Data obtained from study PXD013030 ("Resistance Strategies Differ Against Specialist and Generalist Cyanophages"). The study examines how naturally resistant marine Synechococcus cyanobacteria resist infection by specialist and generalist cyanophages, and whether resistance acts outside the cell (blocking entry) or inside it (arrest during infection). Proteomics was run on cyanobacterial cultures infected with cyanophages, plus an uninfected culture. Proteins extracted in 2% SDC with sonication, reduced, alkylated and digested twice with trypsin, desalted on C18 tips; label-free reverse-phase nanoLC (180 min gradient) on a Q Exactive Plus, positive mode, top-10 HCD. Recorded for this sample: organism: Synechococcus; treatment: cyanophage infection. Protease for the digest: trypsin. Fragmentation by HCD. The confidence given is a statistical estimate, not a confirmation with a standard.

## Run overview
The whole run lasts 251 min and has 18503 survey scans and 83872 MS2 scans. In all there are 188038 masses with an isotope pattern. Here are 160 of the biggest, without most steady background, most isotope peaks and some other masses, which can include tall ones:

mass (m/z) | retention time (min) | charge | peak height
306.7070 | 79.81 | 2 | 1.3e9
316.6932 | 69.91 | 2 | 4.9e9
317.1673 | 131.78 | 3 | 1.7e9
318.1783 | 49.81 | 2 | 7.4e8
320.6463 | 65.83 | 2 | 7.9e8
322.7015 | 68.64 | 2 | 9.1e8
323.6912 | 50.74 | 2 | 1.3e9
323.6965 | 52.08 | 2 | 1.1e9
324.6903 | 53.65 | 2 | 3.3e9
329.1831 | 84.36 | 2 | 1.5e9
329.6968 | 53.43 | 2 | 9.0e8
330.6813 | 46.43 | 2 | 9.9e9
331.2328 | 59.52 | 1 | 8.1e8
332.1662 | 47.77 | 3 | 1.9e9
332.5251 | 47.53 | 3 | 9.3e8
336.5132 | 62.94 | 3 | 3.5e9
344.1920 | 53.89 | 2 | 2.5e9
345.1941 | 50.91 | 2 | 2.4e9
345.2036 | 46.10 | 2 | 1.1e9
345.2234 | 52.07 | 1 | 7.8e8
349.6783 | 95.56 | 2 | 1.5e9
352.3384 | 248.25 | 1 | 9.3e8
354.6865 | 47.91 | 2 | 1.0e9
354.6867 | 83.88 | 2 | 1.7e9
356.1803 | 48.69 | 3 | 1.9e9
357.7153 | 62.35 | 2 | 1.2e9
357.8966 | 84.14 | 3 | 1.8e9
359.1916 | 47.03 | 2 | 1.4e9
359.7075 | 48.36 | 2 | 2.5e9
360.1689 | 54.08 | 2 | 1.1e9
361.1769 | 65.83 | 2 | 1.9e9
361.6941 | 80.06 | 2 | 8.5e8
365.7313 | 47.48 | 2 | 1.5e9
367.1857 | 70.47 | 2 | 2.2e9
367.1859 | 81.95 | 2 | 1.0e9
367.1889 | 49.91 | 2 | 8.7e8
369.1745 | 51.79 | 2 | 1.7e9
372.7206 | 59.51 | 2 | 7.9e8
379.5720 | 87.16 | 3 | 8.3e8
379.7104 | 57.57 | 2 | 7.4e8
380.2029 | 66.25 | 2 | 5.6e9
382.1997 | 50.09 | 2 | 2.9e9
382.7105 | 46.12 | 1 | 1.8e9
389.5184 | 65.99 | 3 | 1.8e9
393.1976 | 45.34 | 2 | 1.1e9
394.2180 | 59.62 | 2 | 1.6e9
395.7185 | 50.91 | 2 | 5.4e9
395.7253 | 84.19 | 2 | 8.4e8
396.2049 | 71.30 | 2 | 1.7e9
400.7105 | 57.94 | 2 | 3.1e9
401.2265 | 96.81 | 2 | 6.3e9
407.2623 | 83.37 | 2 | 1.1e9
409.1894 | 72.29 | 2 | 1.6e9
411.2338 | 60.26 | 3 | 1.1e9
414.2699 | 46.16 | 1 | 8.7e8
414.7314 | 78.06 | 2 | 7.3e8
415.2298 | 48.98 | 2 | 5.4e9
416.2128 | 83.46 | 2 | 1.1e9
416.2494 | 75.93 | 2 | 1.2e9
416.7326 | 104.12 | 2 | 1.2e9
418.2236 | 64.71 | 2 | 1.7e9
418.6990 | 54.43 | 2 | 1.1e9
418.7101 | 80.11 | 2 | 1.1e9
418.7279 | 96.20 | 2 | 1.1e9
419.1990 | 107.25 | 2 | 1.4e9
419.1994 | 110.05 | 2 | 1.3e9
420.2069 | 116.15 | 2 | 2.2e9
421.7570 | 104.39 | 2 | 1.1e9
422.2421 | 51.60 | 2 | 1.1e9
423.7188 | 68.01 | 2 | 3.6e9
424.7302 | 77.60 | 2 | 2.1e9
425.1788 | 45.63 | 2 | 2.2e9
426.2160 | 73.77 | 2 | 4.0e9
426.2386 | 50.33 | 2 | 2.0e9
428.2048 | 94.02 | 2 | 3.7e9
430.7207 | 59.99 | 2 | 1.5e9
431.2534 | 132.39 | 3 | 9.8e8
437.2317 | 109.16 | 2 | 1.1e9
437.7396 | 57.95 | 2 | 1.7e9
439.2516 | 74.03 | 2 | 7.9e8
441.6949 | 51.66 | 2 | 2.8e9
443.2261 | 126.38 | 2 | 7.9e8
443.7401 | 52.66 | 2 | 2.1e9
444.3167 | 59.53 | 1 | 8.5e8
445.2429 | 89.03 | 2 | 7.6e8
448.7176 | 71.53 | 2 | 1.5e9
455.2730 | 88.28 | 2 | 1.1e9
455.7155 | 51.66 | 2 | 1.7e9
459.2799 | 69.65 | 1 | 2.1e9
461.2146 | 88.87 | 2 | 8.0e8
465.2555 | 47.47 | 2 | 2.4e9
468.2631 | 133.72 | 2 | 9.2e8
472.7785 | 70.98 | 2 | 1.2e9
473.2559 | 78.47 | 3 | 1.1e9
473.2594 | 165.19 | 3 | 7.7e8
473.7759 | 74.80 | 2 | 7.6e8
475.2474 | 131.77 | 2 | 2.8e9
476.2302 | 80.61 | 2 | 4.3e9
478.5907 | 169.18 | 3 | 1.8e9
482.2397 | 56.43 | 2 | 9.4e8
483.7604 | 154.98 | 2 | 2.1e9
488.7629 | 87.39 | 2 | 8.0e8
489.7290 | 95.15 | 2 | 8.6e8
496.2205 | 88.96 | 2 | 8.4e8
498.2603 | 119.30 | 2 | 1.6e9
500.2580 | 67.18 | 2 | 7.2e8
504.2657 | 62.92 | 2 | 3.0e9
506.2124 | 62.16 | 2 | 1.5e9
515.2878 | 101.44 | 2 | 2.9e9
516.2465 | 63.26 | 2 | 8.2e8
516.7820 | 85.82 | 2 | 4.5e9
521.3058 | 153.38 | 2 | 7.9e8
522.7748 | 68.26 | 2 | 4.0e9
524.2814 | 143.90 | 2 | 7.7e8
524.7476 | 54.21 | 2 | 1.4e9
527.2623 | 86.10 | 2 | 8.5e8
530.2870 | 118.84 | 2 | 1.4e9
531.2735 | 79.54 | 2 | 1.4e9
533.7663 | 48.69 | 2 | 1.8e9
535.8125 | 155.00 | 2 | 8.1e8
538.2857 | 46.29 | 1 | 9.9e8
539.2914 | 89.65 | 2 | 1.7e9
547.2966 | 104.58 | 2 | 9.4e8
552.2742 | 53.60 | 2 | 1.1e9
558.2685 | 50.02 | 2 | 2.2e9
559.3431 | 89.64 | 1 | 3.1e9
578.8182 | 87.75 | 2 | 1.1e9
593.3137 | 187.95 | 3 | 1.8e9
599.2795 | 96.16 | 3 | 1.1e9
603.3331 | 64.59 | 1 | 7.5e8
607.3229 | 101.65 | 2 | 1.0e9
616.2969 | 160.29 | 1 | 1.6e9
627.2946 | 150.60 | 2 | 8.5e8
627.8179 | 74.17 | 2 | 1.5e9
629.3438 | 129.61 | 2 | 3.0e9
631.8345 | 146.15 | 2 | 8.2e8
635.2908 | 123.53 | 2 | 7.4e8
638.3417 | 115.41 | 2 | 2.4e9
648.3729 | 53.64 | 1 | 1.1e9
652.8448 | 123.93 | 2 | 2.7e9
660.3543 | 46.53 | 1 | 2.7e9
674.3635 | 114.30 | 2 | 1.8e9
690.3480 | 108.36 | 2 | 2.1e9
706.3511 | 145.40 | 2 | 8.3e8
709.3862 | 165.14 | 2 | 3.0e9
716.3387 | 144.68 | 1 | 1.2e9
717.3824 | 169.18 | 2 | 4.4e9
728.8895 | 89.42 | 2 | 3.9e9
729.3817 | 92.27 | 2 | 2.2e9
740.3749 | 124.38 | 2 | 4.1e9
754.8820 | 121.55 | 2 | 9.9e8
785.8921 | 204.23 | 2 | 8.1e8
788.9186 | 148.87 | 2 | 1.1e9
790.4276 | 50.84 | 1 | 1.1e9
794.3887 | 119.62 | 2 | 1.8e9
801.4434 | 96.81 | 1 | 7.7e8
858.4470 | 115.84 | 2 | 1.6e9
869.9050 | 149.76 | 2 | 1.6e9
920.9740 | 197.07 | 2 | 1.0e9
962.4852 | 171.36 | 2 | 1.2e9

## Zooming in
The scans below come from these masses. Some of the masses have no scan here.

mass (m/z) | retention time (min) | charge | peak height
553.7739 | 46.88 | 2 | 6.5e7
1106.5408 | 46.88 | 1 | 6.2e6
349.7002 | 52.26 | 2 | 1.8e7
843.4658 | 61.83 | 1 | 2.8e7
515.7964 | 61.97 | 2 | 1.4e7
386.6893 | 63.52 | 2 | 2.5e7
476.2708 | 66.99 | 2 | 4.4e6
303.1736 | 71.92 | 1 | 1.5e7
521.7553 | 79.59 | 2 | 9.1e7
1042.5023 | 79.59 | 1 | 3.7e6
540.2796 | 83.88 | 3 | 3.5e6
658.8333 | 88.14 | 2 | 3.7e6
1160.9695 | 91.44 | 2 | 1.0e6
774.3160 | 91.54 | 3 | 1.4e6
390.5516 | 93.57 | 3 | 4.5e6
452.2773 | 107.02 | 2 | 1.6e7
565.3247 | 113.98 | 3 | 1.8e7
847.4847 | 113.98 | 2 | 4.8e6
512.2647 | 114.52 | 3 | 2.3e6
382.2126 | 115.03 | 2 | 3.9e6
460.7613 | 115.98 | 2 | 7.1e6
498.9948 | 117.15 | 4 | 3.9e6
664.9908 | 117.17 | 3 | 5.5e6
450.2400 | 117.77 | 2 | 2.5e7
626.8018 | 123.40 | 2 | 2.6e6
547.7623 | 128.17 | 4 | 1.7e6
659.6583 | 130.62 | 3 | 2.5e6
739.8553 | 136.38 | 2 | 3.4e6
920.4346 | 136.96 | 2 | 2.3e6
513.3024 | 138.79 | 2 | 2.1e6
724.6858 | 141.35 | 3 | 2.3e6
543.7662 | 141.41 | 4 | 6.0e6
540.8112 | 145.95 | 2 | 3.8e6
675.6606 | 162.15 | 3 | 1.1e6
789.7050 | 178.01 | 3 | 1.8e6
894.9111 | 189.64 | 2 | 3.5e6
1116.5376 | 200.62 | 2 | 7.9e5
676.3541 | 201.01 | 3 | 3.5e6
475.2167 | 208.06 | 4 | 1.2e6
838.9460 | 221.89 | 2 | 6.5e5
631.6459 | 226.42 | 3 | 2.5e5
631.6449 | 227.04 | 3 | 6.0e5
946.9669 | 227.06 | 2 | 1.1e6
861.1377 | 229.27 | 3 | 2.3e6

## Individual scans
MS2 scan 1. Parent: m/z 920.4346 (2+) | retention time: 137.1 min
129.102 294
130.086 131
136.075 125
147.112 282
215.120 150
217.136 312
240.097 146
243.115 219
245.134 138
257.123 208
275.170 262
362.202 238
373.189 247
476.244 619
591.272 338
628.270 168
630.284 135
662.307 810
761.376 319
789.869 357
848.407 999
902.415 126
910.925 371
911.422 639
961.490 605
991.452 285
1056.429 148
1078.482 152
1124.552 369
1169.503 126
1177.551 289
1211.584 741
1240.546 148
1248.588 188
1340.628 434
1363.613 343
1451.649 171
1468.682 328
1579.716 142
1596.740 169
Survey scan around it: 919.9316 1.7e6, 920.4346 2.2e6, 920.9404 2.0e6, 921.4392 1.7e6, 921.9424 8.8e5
Peptide call: TKLQEAINAEDYDAMK (strong)
Ions assigned: y1-18 = 129.102; y1-17 = 130.086; immonium Y = 136.075; y1 = 147.112; parent-18(2+) = 911.422; y9 = 1056.429; y10 = 1169.503; y11 = 1240.546
Probably co-isolated: MIQQESYLSVADNSGAK (2+), giving b2 = 245.134; y3 = 275.170; y4 = 362.202; b3 = 373.189; y5 = 476.244; y6 = 591.272; y7 = 662.307; y8 = 761.376; y9 = 848.407; y10 = 961.490; y11 = 1124.552; y12 = 1211.584; y13 = 1340.628; y14 = 1468.682; y15 = 1596.740

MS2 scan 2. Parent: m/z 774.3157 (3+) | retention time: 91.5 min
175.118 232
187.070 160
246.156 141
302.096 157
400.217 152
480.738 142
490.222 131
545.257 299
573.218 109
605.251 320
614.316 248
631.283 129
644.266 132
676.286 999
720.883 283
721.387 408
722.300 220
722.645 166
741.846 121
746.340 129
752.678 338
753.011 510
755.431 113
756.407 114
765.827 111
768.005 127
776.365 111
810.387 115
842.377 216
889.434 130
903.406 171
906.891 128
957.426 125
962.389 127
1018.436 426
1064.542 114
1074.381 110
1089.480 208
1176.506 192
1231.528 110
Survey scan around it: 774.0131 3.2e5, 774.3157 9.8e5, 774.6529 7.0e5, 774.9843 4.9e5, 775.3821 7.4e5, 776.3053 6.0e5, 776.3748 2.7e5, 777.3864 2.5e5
Peptide call: QNQSDAEGEDASADQVADDEAR (very strong)
Ions assigned: y1 = 175.118; y2 = 246.156; int GED = 302.096; y4 = 490.222; b5 = 573.218; y5 = 605.251; b6 = 644.266; y6 = 676.286; y15-18(2+) = 765.827; y8 = 903.406; y9 = 1018.436; b10 = 1074.381; y10 = 1089.480; y11 = 1176.506

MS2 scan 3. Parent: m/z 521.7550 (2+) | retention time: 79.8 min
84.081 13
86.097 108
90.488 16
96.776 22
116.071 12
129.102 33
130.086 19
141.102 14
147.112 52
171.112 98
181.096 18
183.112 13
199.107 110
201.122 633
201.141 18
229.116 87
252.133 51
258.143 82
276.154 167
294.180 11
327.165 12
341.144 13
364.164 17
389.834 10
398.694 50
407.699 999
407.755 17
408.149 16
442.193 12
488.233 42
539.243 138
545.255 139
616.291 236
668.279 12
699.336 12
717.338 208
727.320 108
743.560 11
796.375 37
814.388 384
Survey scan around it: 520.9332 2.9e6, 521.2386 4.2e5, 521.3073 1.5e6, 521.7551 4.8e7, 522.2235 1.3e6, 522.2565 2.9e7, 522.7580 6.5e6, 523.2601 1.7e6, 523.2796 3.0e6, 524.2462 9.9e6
Peptide call: DLPTAGPDEK (very strong)
Ions assigned: immonium K-17 = 84.081; immonium L/I = 86.097; y1-18 = 129.102; y1-17 = 130.086; y1 = 147.112; int PT-28 = 171.112; int PT-18 = 181.096; int PT = 199.107; a2 = 201.122; b2 = 229.116; y2-18 = 258.143; y2 = 276.154; int PTAG = 327.165; int AGPD = 341.144; y8-18(2+) = 398.694; y8(2+) = 407.699; y4 = 488.233; int PTAGPD = 539.243; y5 = 545.255; y6 = 616.291; y7 = 717.338; y8-18 = 796.375; y8 = 814.388

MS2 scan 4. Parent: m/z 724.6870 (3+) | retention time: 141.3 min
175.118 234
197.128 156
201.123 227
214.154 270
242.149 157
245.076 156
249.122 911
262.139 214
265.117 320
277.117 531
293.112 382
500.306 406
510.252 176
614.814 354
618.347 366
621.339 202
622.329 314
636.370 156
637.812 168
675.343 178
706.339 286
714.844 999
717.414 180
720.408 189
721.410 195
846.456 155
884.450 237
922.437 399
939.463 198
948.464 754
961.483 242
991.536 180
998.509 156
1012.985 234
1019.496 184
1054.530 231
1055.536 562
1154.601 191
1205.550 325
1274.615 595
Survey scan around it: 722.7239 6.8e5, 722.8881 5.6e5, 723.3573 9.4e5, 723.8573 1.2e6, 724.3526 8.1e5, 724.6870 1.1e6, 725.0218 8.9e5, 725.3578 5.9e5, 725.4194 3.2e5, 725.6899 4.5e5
Peptide call: FEEEILHPASPGSVYHMTK (strong)
Ions assigned: a2 = 249.122; b2 = 277.117; y9(2+) = 510.252; y12(2+) = 637.812; y13(2+) = 706.339; y8 = 922.437; y17-18(2+) = 939.463; y17(2+) = 948.464; y18(2+) = 1012.985; y9 = 1019.496; y12 = 1274.615

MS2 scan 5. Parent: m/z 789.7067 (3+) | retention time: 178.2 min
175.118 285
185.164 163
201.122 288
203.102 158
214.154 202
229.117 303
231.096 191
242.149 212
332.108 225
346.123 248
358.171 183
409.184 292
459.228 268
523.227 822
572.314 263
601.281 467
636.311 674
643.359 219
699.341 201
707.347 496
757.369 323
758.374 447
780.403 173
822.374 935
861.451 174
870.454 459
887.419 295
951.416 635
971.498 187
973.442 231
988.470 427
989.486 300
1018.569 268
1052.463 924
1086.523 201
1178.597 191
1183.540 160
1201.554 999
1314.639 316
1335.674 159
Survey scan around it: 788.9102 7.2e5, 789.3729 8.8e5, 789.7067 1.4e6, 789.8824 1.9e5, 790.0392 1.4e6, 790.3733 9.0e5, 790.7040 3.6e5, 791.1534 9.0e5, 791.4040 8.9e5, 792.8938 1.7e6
Peptide call: LDGDDKLLTDDITEDALNSM[Oxidation]R selected as M+1 (very strong)
Ions assigned: y1 = 175.118; a2 = 201.122; int TE-28 = 203.102; b2 = 229.117; int TE = 231.096; int TDD = 332.108; int TED = 346.123; y3 = 409.184; y4-64 = 459.228; y4 = 523.227; y5-64 = 572.314; b11(2+) = 601.281; y5 = 636.311; b13-18(2+) = 699.341; y6 = 707.347; b7 = 757.369; y7-64 = 758.374; y7 = 822.374; b8 = 870.454; y8-64 = 887.419; y8 = 951.416; b9 = 971.498; y9-64 = 988.470; y9 = 1052.463; b10 = 1086.523; b11-18 = 1183.540; b11 = 1201.554; b12 = 1314.639

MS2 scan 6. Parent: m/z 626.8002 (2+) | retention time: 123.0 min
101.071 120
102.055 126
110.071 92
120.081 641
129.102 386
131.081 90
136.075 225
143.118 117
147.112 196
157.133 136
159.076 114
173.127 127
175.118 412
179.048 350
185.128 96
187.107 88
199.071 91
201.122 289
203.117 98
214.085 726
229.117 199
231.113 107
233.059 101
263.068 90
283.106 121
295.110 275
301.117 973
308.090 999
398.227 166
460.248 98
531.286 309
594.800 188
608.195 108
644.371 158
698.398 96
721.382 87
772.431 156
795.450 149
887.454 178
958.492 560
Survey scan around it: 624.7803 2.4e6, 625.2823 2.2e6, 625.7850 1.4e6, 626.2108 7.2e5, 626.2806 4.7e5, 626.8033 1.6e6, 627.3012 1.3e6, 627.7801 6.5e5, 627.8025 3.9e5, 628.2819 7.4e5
Peptide call: FM[Oxidation]ADQIAAVDR (very strong)
Ions assigned: immonium Q = 101.071; immonium F = 120.081; y1 = 175.118; b2-64 = 231.113; b2 = 295.110; y4 = 460.248; y5 = 531.286; parent-64(2+) = 594.800; y6 = 644.371; y7 = 772.431; y8 = 887.454; y9 = 958.492

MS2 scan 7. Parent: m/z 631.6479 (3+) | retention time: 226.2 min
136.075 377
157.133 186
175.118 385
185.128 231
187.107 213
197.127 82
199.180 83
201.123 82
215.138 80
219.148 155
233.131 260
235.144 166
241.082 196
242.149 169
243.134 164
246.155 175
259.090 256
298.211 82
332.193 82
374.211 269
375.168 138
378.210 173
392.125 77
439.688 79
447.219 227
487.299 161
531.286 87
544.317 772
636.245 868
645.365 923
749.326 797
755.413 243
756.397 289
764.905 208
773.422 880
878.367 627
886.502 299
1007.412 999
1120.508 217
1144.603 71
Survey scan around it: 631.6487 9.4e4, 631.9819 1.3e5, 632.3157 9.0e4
Peptide call: M[Oxidation]FD[Dehydrated]PFLEELQTGIQAR (strong)
Ions assigned: y1 = 175.118; int LE-28 = 215.138; int EE-18 = 241.082; int LQ = 242.149; int LE = 243.134; y2 = 246.155; int EE = 259.090; y3 = 374.211; y7-18(2+) = 378.210; b3 = 392.125; y4 = 487.299; y5 = 544.317; b5 = 636.245; y6 = 645.365; b6 = 749.326; y7-18 = 755.413; y7-17 = 756.397; y7 = 773.422; b7 = 878.367; y8 = 886.502; b8 = 1007.412; b9 = 1120.508; y10 = 1144.603

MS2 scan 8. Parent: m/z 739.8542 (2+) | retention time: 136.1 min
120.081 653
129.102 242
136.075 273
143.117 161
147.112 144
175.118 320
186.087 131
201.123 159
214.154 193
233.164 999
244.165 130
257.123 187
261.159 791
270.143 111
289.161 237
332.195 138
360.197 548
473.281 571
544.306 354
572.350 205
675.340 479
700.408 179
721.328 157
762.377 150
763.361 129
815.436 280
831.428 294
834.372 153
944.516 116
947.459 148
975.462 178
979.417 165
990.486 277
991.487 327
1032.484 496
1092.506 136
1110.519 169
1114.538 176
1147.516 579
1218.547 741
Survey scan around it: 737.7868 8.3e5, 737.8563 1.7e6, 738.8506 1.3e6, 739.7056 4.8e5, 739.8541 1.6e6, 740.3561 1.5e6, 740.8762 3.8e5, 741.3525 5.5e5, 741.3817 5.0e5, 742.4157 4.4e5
Peptide call: LFADGC[Carbamidomethyl]DQVLANR (very strong)
Ions assigned: immonium F = 120.081; y1 = 175.118; int AN = 186.087; a2 = 233.164; b2 = 261.159; y2 = 289.161; b3 = 332.195; y3 = 360.197; y4 = 473.281; y5 = 572.350; y6 = 700.408; y7 = 815.436; y8 = 975.462; y9 = 1032.484; y10 = 1147.516; y11 = 1218.547

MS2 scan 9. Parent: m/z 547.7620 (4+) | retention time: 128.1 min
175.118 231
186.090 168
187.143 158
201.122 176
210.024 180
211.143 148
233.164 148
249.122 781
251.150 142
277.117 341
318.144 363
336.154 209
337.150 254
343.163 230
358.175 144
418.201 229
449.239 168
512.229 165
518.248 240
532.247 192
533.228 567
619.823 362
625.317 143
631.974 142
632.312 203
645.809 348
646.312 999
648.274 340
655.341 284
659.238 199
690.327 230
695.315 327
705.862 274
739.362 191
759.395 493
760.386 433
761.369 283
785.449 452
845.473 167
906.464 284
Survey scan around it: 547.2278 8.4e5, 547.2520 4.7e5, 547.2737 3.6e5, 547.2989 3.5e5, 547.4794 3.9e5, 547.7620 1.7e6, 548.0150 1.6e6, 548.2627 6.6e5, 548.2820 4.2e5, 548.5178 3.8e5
Relative to scan 4, this peptide measures about 15.98 Da heavier. The peaks in common include scan 4's b2. Moved by the same mass, divided by the ion's charge: scan 4's y9(2+) to 518.248, y12(2+) to 645.809.
Peptide call: FEEEILHPASPGSVYHM[Oxidation]TK (strong)
Ions assigned: a2 = 249.122; b2 = 277.117; y9(2+) = 518.248; y4 = 532.247; y12(2+) = 645.809; y5 = 695.315; b6 = 761.369

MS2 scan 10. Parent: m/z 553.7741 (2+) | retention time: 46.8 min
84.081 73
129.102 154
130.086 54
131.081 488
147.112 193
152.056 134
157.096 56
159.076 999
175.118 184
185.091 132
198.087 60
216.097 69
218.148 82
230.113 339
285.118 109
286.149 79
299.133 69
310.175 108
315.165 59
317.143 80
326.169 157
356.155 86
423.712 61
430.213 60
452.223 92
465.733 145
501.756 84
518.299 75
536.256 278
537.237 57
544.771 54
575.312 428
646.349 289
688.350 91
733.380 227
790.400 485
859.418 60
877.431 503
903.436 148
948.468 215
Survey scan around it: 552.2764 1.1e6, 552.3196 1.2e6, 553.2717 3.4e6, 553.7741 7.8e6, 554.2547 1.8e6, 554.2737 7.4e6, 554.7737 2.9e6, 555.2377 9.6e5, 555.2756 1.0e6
Peptide call: SAASGSAGGGSVAK (very strong)
Ions assigned: immonium K-17 = 84.081; y1-18 = 129.102; y1-17 = 130.086; a2 = 131.081; y1 = 147.112; b2 = 159.076; int ASG-18 = 198.087; int ASG = 216.097; y2 = 218.148; b3 = 230.113; b4-18 = 299.133; y8-17(2+) = 315.165; b4 = 317.143; b5-18 = 356.155; y11-18(2+) = 430.213; y12-18(2+) = 465.733; parent-18(2+) = 544.771; y7 = 575.312; y8 = 646.349; y9 = 733.380; y10 = 790.400; y11-18 = 859.418; y11 = 877.431; y12 = 948.468

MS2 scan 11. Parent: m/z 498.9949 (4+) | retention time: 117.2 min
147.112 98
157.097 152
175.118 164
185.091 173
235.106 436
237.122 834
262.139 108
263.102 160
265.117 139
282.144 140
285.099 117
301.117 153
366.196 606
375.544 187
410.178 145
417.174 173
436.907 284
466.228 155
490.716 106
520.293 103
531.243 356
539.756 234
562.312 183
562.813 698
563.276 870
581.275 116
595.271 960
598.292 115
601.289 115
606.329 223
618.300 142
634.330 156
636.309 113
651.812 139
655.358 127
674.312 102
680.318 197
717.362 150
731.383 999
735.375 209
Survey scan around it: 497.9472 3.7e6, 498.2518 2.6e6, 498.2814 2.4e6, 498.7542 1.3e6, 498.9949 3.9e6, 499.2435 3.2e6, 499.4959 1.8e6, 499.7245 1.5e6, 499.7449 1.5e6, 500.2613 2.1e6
Peptide call: M[Oxidation]HVNPSHLEQLQPGFDK (very strong)
Ions assigned: y1 = 147.112; y2 = 262.139; y5(2+) = 282.144; b2 = 285.099; b7(2+) = 410.178; int PGFD = 417.174; y4 = 466.228; b9(2+) = 531.243; y5 = 563.276; b5 = 595.271; b6-64 = 618.300; b11(2+) = 651.812; y6-17 = 674.312

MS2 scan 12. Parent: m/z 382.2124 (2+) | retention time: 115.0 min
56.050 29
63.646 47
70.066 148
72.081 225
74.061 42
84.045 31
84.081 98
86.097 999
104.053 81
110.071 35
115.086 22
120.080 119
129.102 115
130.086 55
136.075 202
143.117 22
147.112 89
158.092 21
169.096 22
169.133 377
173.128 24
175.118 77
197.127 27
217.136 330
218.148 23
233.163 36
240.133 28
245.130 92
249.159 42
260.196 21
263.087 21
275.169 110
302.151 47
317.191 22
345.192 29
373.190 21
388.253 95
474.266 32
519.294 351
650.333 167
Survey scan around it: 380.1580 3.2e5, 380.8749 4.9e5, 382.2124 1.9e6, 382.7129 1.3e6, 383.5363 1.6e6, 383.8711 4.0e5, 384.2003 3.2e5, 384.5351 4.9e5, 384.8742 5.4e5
Peptide call: LMMLGAK (very strong)
Ions assigned: immonium K-17 = 84.081; immonium L/I = 86.097; immonium M = 104.053; y1-18 = 129.102; y1-17 = 130.086; y1 = 147.112; a2 = 217.136; y2 = 218.148; b2 = 245.130; int MM = 263.087; y3 = 275.169; int MLG = 302.151; int MLGA = 373.190; y4 = 388.253; y5 = 519.294; y6 = 650.333

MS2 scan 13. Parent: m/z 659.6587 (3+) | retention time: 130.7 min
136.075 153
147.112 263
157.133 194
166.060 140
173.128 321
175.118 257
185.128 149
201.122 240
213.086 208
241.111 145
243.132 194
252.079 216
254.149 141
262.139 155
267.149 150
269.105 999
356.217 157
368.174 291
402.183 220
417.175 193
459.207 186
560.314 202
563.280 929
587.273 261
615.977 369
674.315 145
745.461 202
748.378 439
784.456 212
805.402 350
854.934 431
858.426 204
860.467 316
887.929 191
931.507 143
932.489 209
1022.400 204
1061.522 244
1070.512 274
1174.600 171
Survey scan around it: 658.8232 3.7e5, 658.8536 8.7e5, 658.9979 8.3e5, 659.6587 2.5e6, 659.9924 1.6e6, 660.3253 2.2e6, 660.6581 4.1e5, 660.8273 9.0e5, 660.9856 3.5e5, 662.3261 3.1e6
Against scan 11, this peptide measures about 16.00 Da lighter. Shared peaks include scan 11's y1, y2 and y5. Moved by the same mass, divided by the ion's charge: that scan's b2 to 269.105, b7(2+) to 402.183.
Peptide call: MHVNPSHLEQLQPGFDK (very strong)
Ions assigned: y1 = 147.112; a2 = 241.111; int LE = 243.132; y2 = 262.139; b2 = 269.105; b3 = 368.174; b7(2+) = 402.183; int PGFD = 417.175; y5 = 563.280; b10(2+) = 587.273; y16(3+) = 615.977; y6-17 = 674.315; y13(2+) = 748.378; y14(2+) = 805.402; y15(2+) = 854.934; y8 = 932.489; y9 = 1061.522; y10 = 1174.600

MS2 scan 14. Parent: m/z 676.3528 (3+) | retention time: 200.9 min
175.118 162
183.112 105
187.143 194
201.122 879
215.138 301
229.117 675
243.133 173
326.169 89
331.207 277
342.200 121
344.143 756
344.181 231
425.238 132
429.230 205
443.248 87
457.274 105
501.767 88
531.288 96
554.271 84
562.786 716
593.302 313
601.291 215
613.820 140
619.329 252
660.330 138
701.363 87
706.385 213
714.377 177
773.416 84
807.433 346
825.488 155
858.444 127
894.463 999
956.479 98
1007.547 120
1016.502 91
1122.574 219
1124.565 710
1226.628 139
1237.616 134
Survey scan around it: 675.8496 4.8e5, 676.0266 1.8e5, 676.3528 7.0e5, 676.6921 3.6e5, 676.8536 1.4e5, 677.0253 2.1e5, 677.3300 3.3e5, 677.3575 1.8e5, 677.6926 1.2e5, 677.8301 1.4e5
Peptide call: M[Oxidation]GLVNAVVPLDQLEAEGVR selected as M+1 (weak); M[Oxidation]GLVN[Deamidated]AVVPLDQLEAEGVR (weak)
A deamidated peptide is hard to tell from a heavier isotope of the unmodified one.
Ions assigned, taking the likeliest candidate: y1 = 175.118; y3 = 331.207; y5 = 531.288; y11(2+) = 613.820; y6 = 660.330; b7 = 701.363; y7 = 773.416; y9 = 1016.502; y11 = 1226.628

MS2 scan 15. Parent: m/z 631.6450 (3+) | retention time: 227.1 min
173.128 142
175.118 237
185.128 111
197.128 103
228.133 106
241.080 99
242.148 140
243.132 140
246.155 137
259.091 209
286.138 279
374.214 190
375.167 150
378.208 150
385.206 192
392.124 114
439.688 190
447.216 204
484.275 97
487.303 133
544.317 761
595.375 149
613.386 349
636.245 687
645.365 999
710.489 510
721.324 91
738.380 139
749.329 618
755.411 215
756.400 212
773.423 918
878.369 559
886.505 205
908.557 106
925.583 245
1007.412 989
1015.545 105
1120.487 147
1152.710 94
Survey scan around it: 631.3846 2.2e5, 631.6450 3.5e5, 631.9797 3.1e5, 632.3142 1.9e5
The same precursor as scan 7. Shared peaks include that scan's b9, y1, y2, y3, y5, y6, y7 and y8.
Peptide call: M[Oxidation]FD[Dehydrated]PFLEELQTGIQAR (strong)
Ions assigned: y1 = 175.118; int EE-18 = 241.080; int LQ = 242.148; int LE = 243.132; y2 = 246.155; int EE = 259.091; y3 = 374.214; y7-18(2+) = 378.208; b3 = 392.124; y5 = 544.317; b5 = 636.245; y6 = 645.365; b6 = 749.329; y7-18 = 755.411; y7-17 = 756.400; y7 = 773.423; b7 = 878.369; y8 = 886.505; b8 = 1007.412; y9 = 1015.545; b9 = 1120.487

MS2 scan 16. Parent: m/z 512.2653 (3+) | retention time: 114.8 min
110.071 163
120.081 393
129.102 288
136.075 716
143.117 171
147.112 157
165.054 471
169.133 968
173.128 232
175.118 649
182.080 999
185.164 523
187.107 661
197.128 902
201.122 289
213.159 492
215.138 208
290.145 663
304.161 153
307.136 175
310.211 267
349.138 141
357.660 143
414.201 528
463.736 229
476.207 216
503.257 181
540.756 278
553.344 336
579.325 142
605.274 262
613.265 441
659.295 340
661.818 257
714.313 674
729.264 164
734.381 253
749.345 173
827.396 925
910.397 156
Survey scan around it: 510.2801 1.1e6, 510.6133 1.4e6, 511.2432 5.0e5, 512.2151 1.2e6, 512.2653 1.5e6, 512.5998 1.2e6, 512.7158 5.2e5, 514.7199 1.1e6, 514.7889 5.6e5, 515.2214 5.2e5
Peptide call: VLIEGIGGHPEEER (very strong)
Ions assigned: immonium H = 110.071; y1 = 175.118; a2 = 185.164; b2 = 213.159; y2 = 304.161; y10(2+) = 540.756; y11(2+) = 605.274; y5 = 659.295; y12(2+) = 661.818; y8 = 910.397

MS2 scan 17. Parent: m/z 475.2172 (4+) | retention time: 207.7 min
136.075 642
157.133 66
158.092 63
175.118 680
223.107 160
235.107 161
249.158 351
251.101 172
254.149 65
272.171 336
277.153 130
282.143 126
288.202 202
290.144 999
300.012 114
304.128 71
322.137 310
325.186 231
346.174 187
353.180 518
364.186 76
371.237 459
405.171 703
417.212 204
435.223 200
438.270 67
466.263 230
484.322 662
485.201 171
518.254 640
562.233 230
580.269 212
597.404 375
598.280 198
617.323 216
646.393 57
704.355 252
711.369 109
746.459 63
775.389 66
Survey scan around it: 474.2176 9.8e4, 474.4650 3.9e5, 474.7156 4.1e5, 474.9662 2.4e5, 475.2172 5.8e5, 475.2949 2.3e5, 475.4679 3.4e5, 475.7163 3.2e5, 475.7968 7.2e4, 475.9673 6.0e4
Peptide call: unidentified

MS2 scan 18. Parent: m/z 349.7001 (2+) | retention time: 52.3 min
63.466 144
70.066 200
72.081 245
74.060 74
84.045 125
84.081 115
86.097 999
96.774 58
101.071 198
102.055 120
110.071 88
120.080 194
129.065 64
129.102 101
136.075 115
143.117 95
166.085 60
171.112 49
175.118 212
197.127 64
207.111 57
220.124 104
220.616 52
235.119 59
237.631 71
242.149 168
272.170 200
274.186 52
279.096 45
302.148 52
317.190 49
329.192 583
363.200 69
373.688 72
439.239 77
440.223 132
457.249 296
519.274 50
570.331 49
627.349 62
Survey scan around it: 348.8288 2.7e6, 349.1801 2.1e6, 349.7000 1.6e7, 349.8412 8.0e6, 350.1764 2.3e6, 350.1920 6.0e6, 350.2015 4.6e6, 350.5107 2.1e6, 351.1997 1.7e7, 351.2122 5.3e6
Peptide call: AGIQPGR (very strong)
Ions assigned: immonium P = 70.066; immonium Q-17 = 84.045; immonium L/I = 86.097; a2 = 101.071; b2 = 129.065; int GI-28 = 143.117; int GI = 171.112; y1 = 175.118; y4-17(2+) = 220.616; b3 = 242.149; y3 = 329.192; y4-18 = 439.239; y4-17 = 440.223; y4 = 457.249; y5 = 570.331; y6 = 627.349

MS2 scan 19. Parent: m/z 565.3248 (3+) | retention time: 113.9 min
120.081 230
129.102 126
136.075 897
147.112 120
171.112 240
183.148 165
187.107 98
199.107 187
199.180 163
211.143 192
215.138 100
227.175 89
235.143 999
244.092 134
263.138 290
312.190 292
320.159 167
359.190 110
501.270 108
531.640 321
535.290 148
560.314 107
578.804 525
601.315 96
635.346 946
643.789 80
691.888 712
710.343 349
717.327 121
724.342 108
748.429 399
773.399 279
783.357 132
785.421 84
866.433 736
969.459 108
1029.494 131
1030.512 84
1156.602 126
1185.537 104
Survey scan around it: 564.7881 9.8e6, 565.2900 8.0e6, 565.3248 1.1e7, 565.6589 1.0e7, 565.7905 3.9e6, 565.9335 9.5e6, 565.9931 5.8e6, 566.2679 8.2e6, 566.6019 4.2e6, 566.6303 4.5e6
Peptide call: TPLIISGQVQRPQEK (very strong)
Ions assigned: y1-18 = 129.102; y1 = 147.112; a2 = 171.112; b2 = 199.107; b3 = 312.190; y14(3+) = 531.640; y9(2+) = 535.290; y10(2+) = 578.804; y11(2+) = 635.346; y12(2+) = 691.888; y13(2+) = 748.429; y6 = 785.421; y10 = 1156.602
Probably co-isolated: VYGVSTNNFK (2+), giving b2 = 263.138; b3 = 320.159; y6 = 710.343; y8 = 866.433; y9 = 1029.494

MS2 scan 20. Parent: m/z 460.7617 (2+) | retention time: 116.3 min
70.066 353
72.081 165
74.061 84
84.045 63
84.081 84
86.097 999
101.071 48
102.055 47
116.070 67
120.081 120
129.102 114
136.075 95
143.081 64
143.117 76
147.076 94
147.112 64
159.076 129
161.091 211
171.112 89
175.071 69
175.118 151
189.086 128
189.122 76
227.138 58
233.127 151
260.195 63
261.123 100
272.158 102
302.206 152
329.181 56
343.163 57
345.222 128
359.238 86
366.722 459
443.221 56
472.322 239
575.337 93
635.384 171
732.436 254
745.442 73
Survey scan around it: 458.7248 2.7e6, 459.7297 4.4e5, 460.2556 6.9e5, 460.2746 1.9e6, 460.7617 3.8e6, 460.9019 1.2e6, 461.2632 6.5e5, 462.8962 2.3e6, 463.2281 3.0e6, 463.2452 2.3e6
Peptide call: TSPYLLAR (very strong)
Ions assigned: immonium P = 70.066; a1 = 74.061; immonium L/I = 86.097; immonium Y = 136.075; a2 = 161.091; y1 = 175.118; b2 = 189.086; int PY-28 = 233.127; int PY = 261.123; y3 = 359.238; y6(2+) = 366.722; y4 = 472.322; y5 = 635.384; y6 = 732.436

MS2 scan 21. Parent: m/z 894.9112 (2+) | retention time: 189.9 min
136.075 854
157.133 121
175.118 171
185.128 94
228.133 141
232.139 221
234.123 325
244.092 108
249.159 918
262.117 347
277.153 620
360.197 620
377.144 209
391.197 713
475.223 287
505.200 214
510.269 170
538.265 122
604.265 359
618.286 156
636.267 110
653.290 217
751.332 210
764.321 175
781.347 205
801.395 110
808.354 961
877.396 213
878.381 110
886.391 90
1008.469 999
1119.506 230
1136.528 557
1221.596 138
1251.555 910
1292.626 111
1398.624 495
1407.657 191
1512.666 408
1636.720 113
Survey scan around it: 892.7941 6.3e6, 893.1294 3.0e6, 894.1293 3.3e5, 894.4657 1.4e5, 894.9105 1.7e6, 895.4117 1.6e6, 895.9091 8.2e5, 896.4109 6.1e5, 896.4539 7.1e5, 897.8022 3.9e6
Peptide call: YLNFDQISGFEDQGR (very strong)
Ions assigned: immonium Y = 136.075; y1 = 175.118; int LN = 228.133; y2 = 232.139; int NF-28 = 234.123; int DQ = 244.092; a2 = 249.159; int NF = 262.117; b2 = 277.153; y3 = 360.197; int NFD = 377.144; b3 = 391.197; y4 = 475.223; int NFDQ = 505.200; a4 = 510.269; b4 = 538.265; y5 = 604.265; b5-17 = 636.267; b5 = 653.290; y6 = 751.332; b6-17 = 764.321; b6 = 781.347; y7 = 808.354; parent-17(2+) = 886.391; y9 = 1008.469; y10-17 = 1119.506; y10 = 1136.528; y11 = 1251.555; y12 = 1398.624; y13 = 1512.666

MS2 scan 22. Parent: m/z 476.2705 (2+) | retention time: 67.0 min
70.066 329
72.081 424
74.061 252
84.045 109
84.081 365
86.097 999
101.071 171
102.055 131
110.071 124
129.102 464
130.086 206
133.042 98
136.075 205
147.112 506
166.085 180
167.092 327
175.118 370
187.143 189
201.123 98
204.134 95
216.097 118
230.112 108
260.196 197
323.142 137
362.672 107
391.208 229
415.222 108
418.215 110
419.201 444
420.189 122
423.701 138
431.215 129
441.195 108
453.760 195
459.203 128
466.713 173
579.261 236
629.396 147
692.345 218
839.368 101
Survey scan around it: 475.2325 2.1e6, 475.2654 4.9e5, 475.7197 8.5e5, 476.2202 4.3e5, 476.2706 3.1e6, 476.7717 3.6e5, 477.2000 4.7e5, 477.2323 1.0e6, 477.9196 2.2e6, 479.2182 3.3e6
Peptide call: [Carbamidomethyl]-HQGAGAILK (weak); H[Carbamidomethyl]QGAGAILK (very weak)
The doubt is over which residue is modified.
Ions assigned, taking the likeliest candidate: immonium Q-17 = 84.045; immonium K-17 = 84.081; immonium L/I = 86.097; immonium Q = 101.071; immonium H = 110.071; y1-18 = 129.102; y1-17 = 130.086; y1 = 147.112; a1 = 167.092; y2 = 260.196; b2 = 323.142; b6 = 579.261; y7 = 629.396; b7 = 692.345

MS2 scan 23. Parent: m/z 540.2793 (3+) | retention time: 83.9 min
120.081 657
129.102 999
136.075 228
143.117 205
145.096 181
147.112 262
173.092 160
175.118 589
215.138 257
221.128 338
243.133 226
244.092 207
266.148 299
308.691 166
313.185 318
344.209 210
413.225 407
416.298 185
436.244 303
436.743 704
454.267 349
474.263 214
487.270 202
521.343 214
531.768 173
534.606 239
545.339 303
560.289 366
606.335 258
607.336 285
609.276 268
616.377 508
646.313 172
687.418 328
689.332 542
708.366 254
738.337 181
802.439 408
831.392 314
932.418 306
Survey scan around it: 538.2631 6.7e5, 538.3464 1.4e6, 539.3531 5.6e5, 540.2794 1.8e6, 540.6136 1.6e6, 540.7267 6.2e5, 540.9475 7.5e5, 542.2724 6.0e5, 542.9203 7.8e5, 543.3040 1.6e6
Peptide call: RQQFEQDAAEIKR (very strong)
Ions assigned: immonium F = 120.081; y1 = 175.118; int EI-28 = 215.138; int EI = 243.133; int QD = 244.092; y5(2+) = 308.691; y6(2+) = 344.209; b3 = 413.225; y3 = 416.298; parent-17(3+) = 534.606; y4 = 545.339; b4 = 560.289; y5 = 616.377; y6 = 687.418; b5 = 689.332; y7 = 802.439; b7 = 932.418

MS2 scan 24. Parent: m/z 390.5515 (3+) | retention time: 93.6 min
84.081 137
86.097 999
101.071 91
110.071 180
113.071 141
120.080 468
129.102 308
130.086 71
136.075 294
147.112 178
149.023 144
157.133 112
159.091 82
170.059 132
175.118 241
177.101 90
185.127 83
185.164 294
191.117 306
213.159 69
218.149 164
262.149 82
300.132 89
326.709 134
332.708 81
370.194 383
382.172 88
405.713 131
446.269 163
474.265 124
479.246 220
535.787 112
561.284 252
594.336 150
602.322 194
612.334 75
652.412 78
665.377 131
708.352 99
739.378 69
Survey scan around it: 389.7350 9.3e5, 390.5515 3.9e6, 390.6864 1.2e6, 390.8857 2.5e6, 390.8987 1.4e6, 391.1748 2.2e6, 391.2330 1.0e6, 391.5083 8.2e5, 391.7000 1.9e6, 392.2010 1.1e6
Peptide call: VLFAHQAVER (very strong)
Ions assigned: immonium L/I = 86.097; immonium Q = 101.071; immonium H = 110.071; immonium F = 120.080; y1 = 175.118; a2 = 185.164; b2 = 213.159; y6(2+) = 370.194; y7(2+) = 405.713; y4 = 474.265; y8(2+) = 479.246; y9(2+) = 535.787; y5 = 602.322; y6 = 739.378

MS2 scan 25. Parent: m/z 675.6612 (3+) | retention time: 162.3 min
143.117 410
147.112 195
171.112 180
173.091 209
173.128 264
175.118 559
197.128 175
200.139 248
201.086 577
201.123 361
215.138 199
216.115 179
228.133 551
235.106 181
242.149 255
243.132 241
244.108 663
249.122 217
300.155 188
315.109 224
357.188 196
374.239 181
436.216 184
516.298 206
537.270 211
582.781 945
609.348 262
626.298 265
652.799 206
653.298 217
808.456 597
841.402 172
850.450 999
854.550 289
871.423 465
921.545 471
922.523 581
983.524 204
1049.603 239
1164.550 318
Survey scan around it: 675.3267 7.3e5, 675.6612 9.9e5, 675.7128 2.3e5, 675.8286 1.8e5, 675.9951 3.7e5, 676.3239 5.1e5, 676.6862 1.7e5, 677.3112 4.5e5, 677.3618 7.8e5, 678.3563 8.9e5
Peptide call: GWLESISSPGC[Carbamidomethyl]PGSPHLSR selected as M+1 (strong)
Ions assigned: y1 = 175.118; a2 = 216.115; b2 = 244.108; int PGC[Carbamidomethyl] = 315.109; b3 = 357.188; y11(2+) = 582.781; y5 = 609.348; y12(2+) = 626.298; y8 = 850.450; y11 = 1164.550

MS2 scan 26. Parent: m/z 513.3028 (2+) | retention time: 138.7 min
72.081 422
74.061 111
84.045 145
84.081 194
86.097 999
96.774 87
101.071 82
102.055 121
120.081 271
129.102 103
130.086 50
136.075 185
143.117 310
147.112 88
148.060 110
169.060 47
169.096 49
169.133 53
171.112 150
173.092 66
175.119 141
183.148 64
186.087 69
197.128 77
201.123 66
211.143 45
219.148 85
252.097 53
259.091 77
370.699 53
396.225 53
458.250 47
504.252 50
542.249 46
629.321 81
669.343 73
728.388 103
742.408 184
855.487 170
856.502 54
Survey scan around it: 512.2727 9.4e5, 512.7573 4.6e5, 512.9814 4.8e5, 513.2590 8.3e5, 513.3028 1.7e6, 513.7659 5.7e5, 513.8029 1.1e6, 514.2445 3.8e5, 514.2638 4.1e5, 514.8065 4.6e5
Peptide call: GLLLRPVEE (very strong)
Ions assigned: immonium V = 72.081; immonium E-18 = 84.045; immonium L/I = 86.097; immonium E = 102.055; a2 = 143.117; y1 = 148.060; int PV-28 = 169.133; b2 = 171.112; int PV = 197.128; y2-18 = 259.091; y5 = 629.321; y6 = 742.408; y7 = 855.487

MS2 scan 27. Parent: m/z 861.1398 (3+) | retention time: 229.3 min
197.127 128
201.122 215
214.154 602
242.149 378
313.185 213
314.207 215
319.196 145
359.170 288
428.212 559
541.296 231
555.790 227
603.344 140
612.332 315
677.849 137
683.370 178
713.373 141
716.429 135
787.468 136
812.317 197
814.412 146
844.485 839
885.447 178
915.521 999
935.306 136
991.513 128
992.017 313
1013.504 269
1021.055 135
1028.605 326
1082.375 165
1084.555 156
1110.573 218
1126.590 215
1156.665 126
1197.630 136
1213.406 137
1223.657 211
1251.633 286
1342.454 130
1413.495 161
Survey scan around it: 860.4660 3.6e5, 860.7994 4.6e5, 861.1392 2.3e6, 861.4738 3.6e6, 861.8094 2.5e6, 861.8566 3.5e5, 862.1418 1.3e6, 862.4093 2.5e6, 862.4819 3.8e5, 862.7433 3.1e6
Peptide call: [Carbamidomethyl]-AIADLPSKEQLMAQIAGAINAVATK (moderate)
Ions assigned: y4-17(2+) = 201.122; a2 = 214.154; b2 = 242.149; b3 = 313.185; y3 = 319.196; b4 = 428.212; b5 = 541.296; b10(2+) = 555.790; y6 = 603.344; b11(2+) = 612.332; b12(2+) = 677.849; int PSKEQL = 683.370; b13(2+) = 713.373; y7 = 716.429; y8 = 787.468; y9 = 844.485; y10 = 915.521; y20(2+) = 1021.055; y11 = 1028.605; b10 = 1110.573; y22-17(2+) = 1126.590; y12 = 1156.665; b11 = 1223.657

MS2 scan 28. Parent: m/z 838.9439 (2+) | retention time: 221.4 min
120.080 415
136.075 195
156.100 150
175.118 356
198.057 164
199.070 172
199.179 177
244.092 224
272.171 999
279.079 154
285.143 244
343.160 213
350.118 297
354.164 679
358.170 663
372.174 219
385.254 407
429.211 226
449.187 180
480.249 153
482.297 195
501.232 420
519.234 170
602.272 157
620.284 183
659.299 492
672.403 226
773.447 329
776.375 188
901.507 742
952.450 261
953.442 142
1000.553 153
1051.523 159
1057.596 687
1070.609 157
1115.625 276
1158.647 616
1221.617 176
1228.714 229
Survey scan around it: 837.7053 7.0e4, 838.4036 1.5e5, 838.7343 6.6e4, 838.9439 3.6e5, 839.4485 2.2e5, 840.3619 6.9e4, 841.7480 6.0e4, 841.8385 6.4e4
Peptide call: [Acetyl]-IESFTGVQTSSLLPR (strong)
Ions assigned: immonium F = 120.080; b1 = 156.100; y1 = 175.118; y2 = 272.171; b2 = 285.143; b3-18 = 354.164; b3 = 372.174; y3 = 385.254; b4-18 = 501.232; b5-18 = 602.272; b5 = 620.284; b6-18 = 659.299; y6 = 672.403; y7 = 773.447; b7 = 776.375; y8 = 901.507; y10 = 1057.596; y11 = 1158.647

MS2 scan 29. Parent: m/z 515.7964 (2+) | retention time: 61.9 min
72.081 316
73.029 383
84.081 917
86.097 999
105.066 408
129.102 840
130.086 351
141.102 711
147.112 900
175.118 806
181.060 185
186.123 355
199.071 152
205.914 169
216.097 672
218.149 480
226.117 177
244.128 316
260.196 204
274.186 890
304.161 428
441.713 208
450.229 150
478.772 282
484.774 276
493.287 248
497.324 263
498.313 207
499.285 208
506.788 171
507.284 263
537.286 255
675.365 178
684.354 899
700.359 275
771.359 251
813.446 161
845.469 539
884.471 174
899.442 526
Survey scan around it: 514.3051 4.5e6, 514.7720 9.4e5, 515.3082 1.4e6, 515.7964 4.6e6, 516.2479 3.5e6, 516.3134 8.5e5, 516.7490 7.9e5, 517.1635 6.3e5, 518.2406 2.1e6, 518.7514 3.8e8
Peptide call: K[Carbamidomethyl]GLSQEIAK (moderate); [Carbamidomethyl]-KGLSQEIAK (very weak)
The doubt is over which residue is modified.
Ions assigned, taking the likeliest candidate: immonium K-17 = 84.081; immonium L/I = 86.097; y1-18 = 129.102; y1-17 = 130.086; y1 = 147.112; y2 = 218.149; b2-17 = 226.117; parent-18(2+) = 506.788; parent-17(2+) = 507.284; y6 = 675.365; b6 = 700.359; b7 = 813.446; y8 = 845.469

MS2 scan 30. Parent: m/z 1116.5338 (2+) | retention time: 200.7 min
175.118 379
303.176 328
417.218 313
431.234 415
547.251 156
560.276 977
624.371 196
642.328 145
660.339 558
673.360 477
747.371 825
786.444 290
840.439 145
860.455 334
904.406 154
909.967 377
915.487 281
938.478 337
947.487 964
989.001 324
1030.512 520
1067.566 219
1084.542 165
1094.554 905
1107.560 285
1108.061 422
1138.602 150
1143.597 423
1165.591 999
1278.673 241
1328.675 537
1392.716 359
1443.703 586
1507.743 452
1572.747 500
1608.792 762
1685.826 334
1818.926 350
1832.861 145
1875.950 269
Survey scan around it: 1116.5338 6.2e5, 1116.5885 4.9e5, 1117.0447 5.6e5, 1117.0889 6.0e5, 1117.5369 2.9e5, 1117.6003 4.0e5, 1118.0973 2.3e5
Peptide call: TLGQM[Oxidation]LEDGQLDELIEQQR (strong)
Ions assigned: y1 = 175.118; y2 = 303.176; y3 = 431.234; b5 = 547.251; y4 = 560.276; b6-18 = 642.328; b6 = 660.339; y5 = 673.360; y6 = 786.444; b8 = 904.406; y7 = 915.487; y8 = 1030.512; parent-64(2+) = 1084.542; y9 = 1143.597; y11 = 1328.675; y12 = 1443.703; y13 = 1572.747; y14 = 1685.826; y15 = 1832.861

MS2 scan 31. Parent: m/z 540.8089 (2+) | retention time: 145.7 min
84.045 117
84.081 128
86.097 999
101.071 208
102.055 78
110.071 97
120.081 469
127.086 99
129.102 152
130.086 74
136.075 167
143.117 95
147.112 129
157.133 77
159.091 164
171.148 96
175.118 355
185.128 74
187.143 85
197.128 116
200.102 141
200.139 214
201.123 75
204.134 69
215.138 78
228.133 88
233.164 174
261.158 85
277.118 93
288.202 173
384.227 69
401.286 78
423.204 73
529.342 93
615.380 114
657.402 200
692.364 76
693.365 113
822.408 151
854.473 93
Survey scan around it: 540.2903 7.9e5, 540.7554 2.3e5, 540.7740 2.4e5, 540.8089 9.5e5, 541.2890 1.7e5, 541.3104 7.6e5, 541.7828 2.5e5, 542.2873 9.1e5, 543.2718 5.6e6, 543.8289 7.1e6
Peptide call: [Gln->pyro-Glu]-QIAQQQLLR (very strong)
Ions assigned: a1 = 84.045; immonium L/I = 86.097; immonium Q = 101.071; y1 = 175.118; a2 = 197.128; y2 = 288.202; y3 = 401.286; y4 = 529.342; y5 = 657.402

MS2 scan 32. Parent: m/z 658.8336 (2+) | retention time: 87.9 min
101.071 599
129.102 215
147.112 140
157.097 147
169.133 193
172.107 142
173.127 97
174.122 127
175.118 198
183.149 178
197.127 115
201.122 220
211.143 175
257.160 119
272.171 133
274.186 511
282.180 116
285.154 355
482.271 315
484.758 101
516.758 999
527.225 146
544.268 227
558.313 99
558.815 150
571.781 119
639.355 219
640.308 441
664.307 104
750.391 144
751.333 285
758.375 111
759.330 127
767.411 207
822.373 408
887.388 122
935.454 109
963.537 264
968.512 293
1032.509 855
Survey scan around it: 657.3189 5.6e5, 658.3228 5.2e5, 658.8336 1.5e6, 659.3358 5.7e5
Peptide call: VGQPLASM[Oxidation]GADVR (very strong)
Ions assigned: immonium Q = 101.071; a2 = 129.102; b2 = 157.097; y1 = 175.118; int PL-28 = 183.149; int PL = 211.143; a3 = 257.160; y2 = 274.186; int PLA = 282.180; b3 = 285.154; y10-64(2+) = 484.758; y10(2+) = 516.758; y11-18(2+) = 571.781; y6 = 664.307; y7 = 751.333; y8-64 = 758.375; y8 = 822.373; y9 = 935.454; y10-64 = 968.512; y10 = 1032.509

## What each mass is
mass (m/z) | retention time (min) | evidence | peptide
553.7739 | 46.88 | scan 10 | SAASGSAGGGSVAK
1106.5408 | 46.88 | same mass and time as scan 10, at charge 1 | SAASGSAGGGSVAK
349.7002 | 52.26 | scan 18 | AGIQPGR
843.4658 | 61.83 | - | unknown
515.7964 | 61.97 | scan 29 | K[Carbamidomethyl]GLSQEIAK (uncertain)
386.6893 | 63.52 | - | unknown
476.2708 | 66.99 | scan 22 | [Carbamidomethyl]-HQGAGAILK (only a guess)
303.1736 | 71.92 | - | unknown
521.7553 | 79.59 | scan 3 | DLPTAGPDEK
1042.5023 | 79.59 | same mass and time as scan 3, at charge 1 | DLPTAGPDEK
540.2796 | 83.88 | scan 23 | RQQFEQDAAEIKR
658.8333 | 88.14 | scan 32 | VGQPLASM[Oxidation]GADVR
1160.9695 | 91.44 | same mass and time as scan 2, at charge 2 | QNQSDAEGEDASADQVADDEAR
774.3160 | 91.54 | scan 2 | QNQSDAEGEDASADQVADDEAR
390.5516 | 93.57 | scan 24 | VLFAHQAVER
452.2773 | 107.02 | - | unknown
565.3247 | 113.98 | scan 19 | TPLIISGQVQRPQEK
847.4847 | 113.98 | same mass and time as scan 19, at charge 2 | TPLIISGQVQRPQEK
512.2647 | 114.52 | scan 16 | VLIEGIGGHPEEER
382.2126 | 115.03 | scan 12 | LMMLGAK
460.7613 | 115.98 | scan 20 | TSPYLLAR
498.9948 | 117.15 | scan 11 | M[Oxidation]HVNPSHLEQLQPGFDK
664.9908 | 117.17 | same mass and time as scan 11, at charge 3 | M[Oxidation]HVNPSHLEQLQPGFDK
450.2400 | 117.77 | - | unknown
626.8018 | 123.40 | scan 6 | FM[Oxidation]ADQIAAVDR
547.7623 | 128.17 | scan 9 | FEEEILHPASPGSVYHM[Oxidation]TK
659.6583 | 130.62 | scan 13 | MHVNPSHLEQLQPGFDK
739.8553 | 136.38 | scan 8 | LFADGC[Carbamidomethyl]DQVLANR
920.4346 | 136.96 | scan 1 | TKLQEAINAEDYDAMK
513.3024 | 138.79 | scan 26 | GLLLRPVEE
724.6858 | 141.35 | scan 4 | FEEEILHPASPGSVYHMTK
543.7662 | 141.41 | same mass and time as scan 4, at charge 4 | FEEEILHPASPGSVYHMTK
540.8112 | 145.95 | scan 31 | [Gln->pyro-Glu]-QIAQQQLLR
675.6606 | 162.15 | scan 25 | GWLESISSPGC[Carbamidomethyl]PGSPHLSR selected as M+1
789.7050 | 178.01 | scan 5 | LDGDDKLLTDDITEDALNSM[Oxidation]R selected as M+1
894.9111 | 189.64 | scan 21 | YLNFDQISGFEDQGR
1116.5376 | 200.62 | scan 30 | TLGQM[Oxidation]LEDGQLDELIEQQR
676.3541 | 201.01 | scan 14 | M[Oxidation]GLVNAVVPLDQLEAEGVR selected as M+1 (uncertain)
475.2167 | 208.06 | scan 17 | unknown
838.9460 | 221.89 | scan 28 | [Acetyl]-IESFTGVQTSSLLPR
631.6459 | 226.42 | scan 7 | M[Oxidation]FD[Dehydrated]PFLEELQTGIQAR
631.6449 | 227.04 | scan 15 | M[Oxidation]FD[Dehydrated]PFLEELQTGIQAR
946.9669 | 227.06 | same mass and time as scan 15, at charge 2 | M[Oxidation]FD[Dehydrated]PFLEELQTGIQAR
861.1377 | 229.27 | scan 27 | [Carbamidomethyl]-AIADLPSKEQLMAQIAGAINAVATK (uncertain)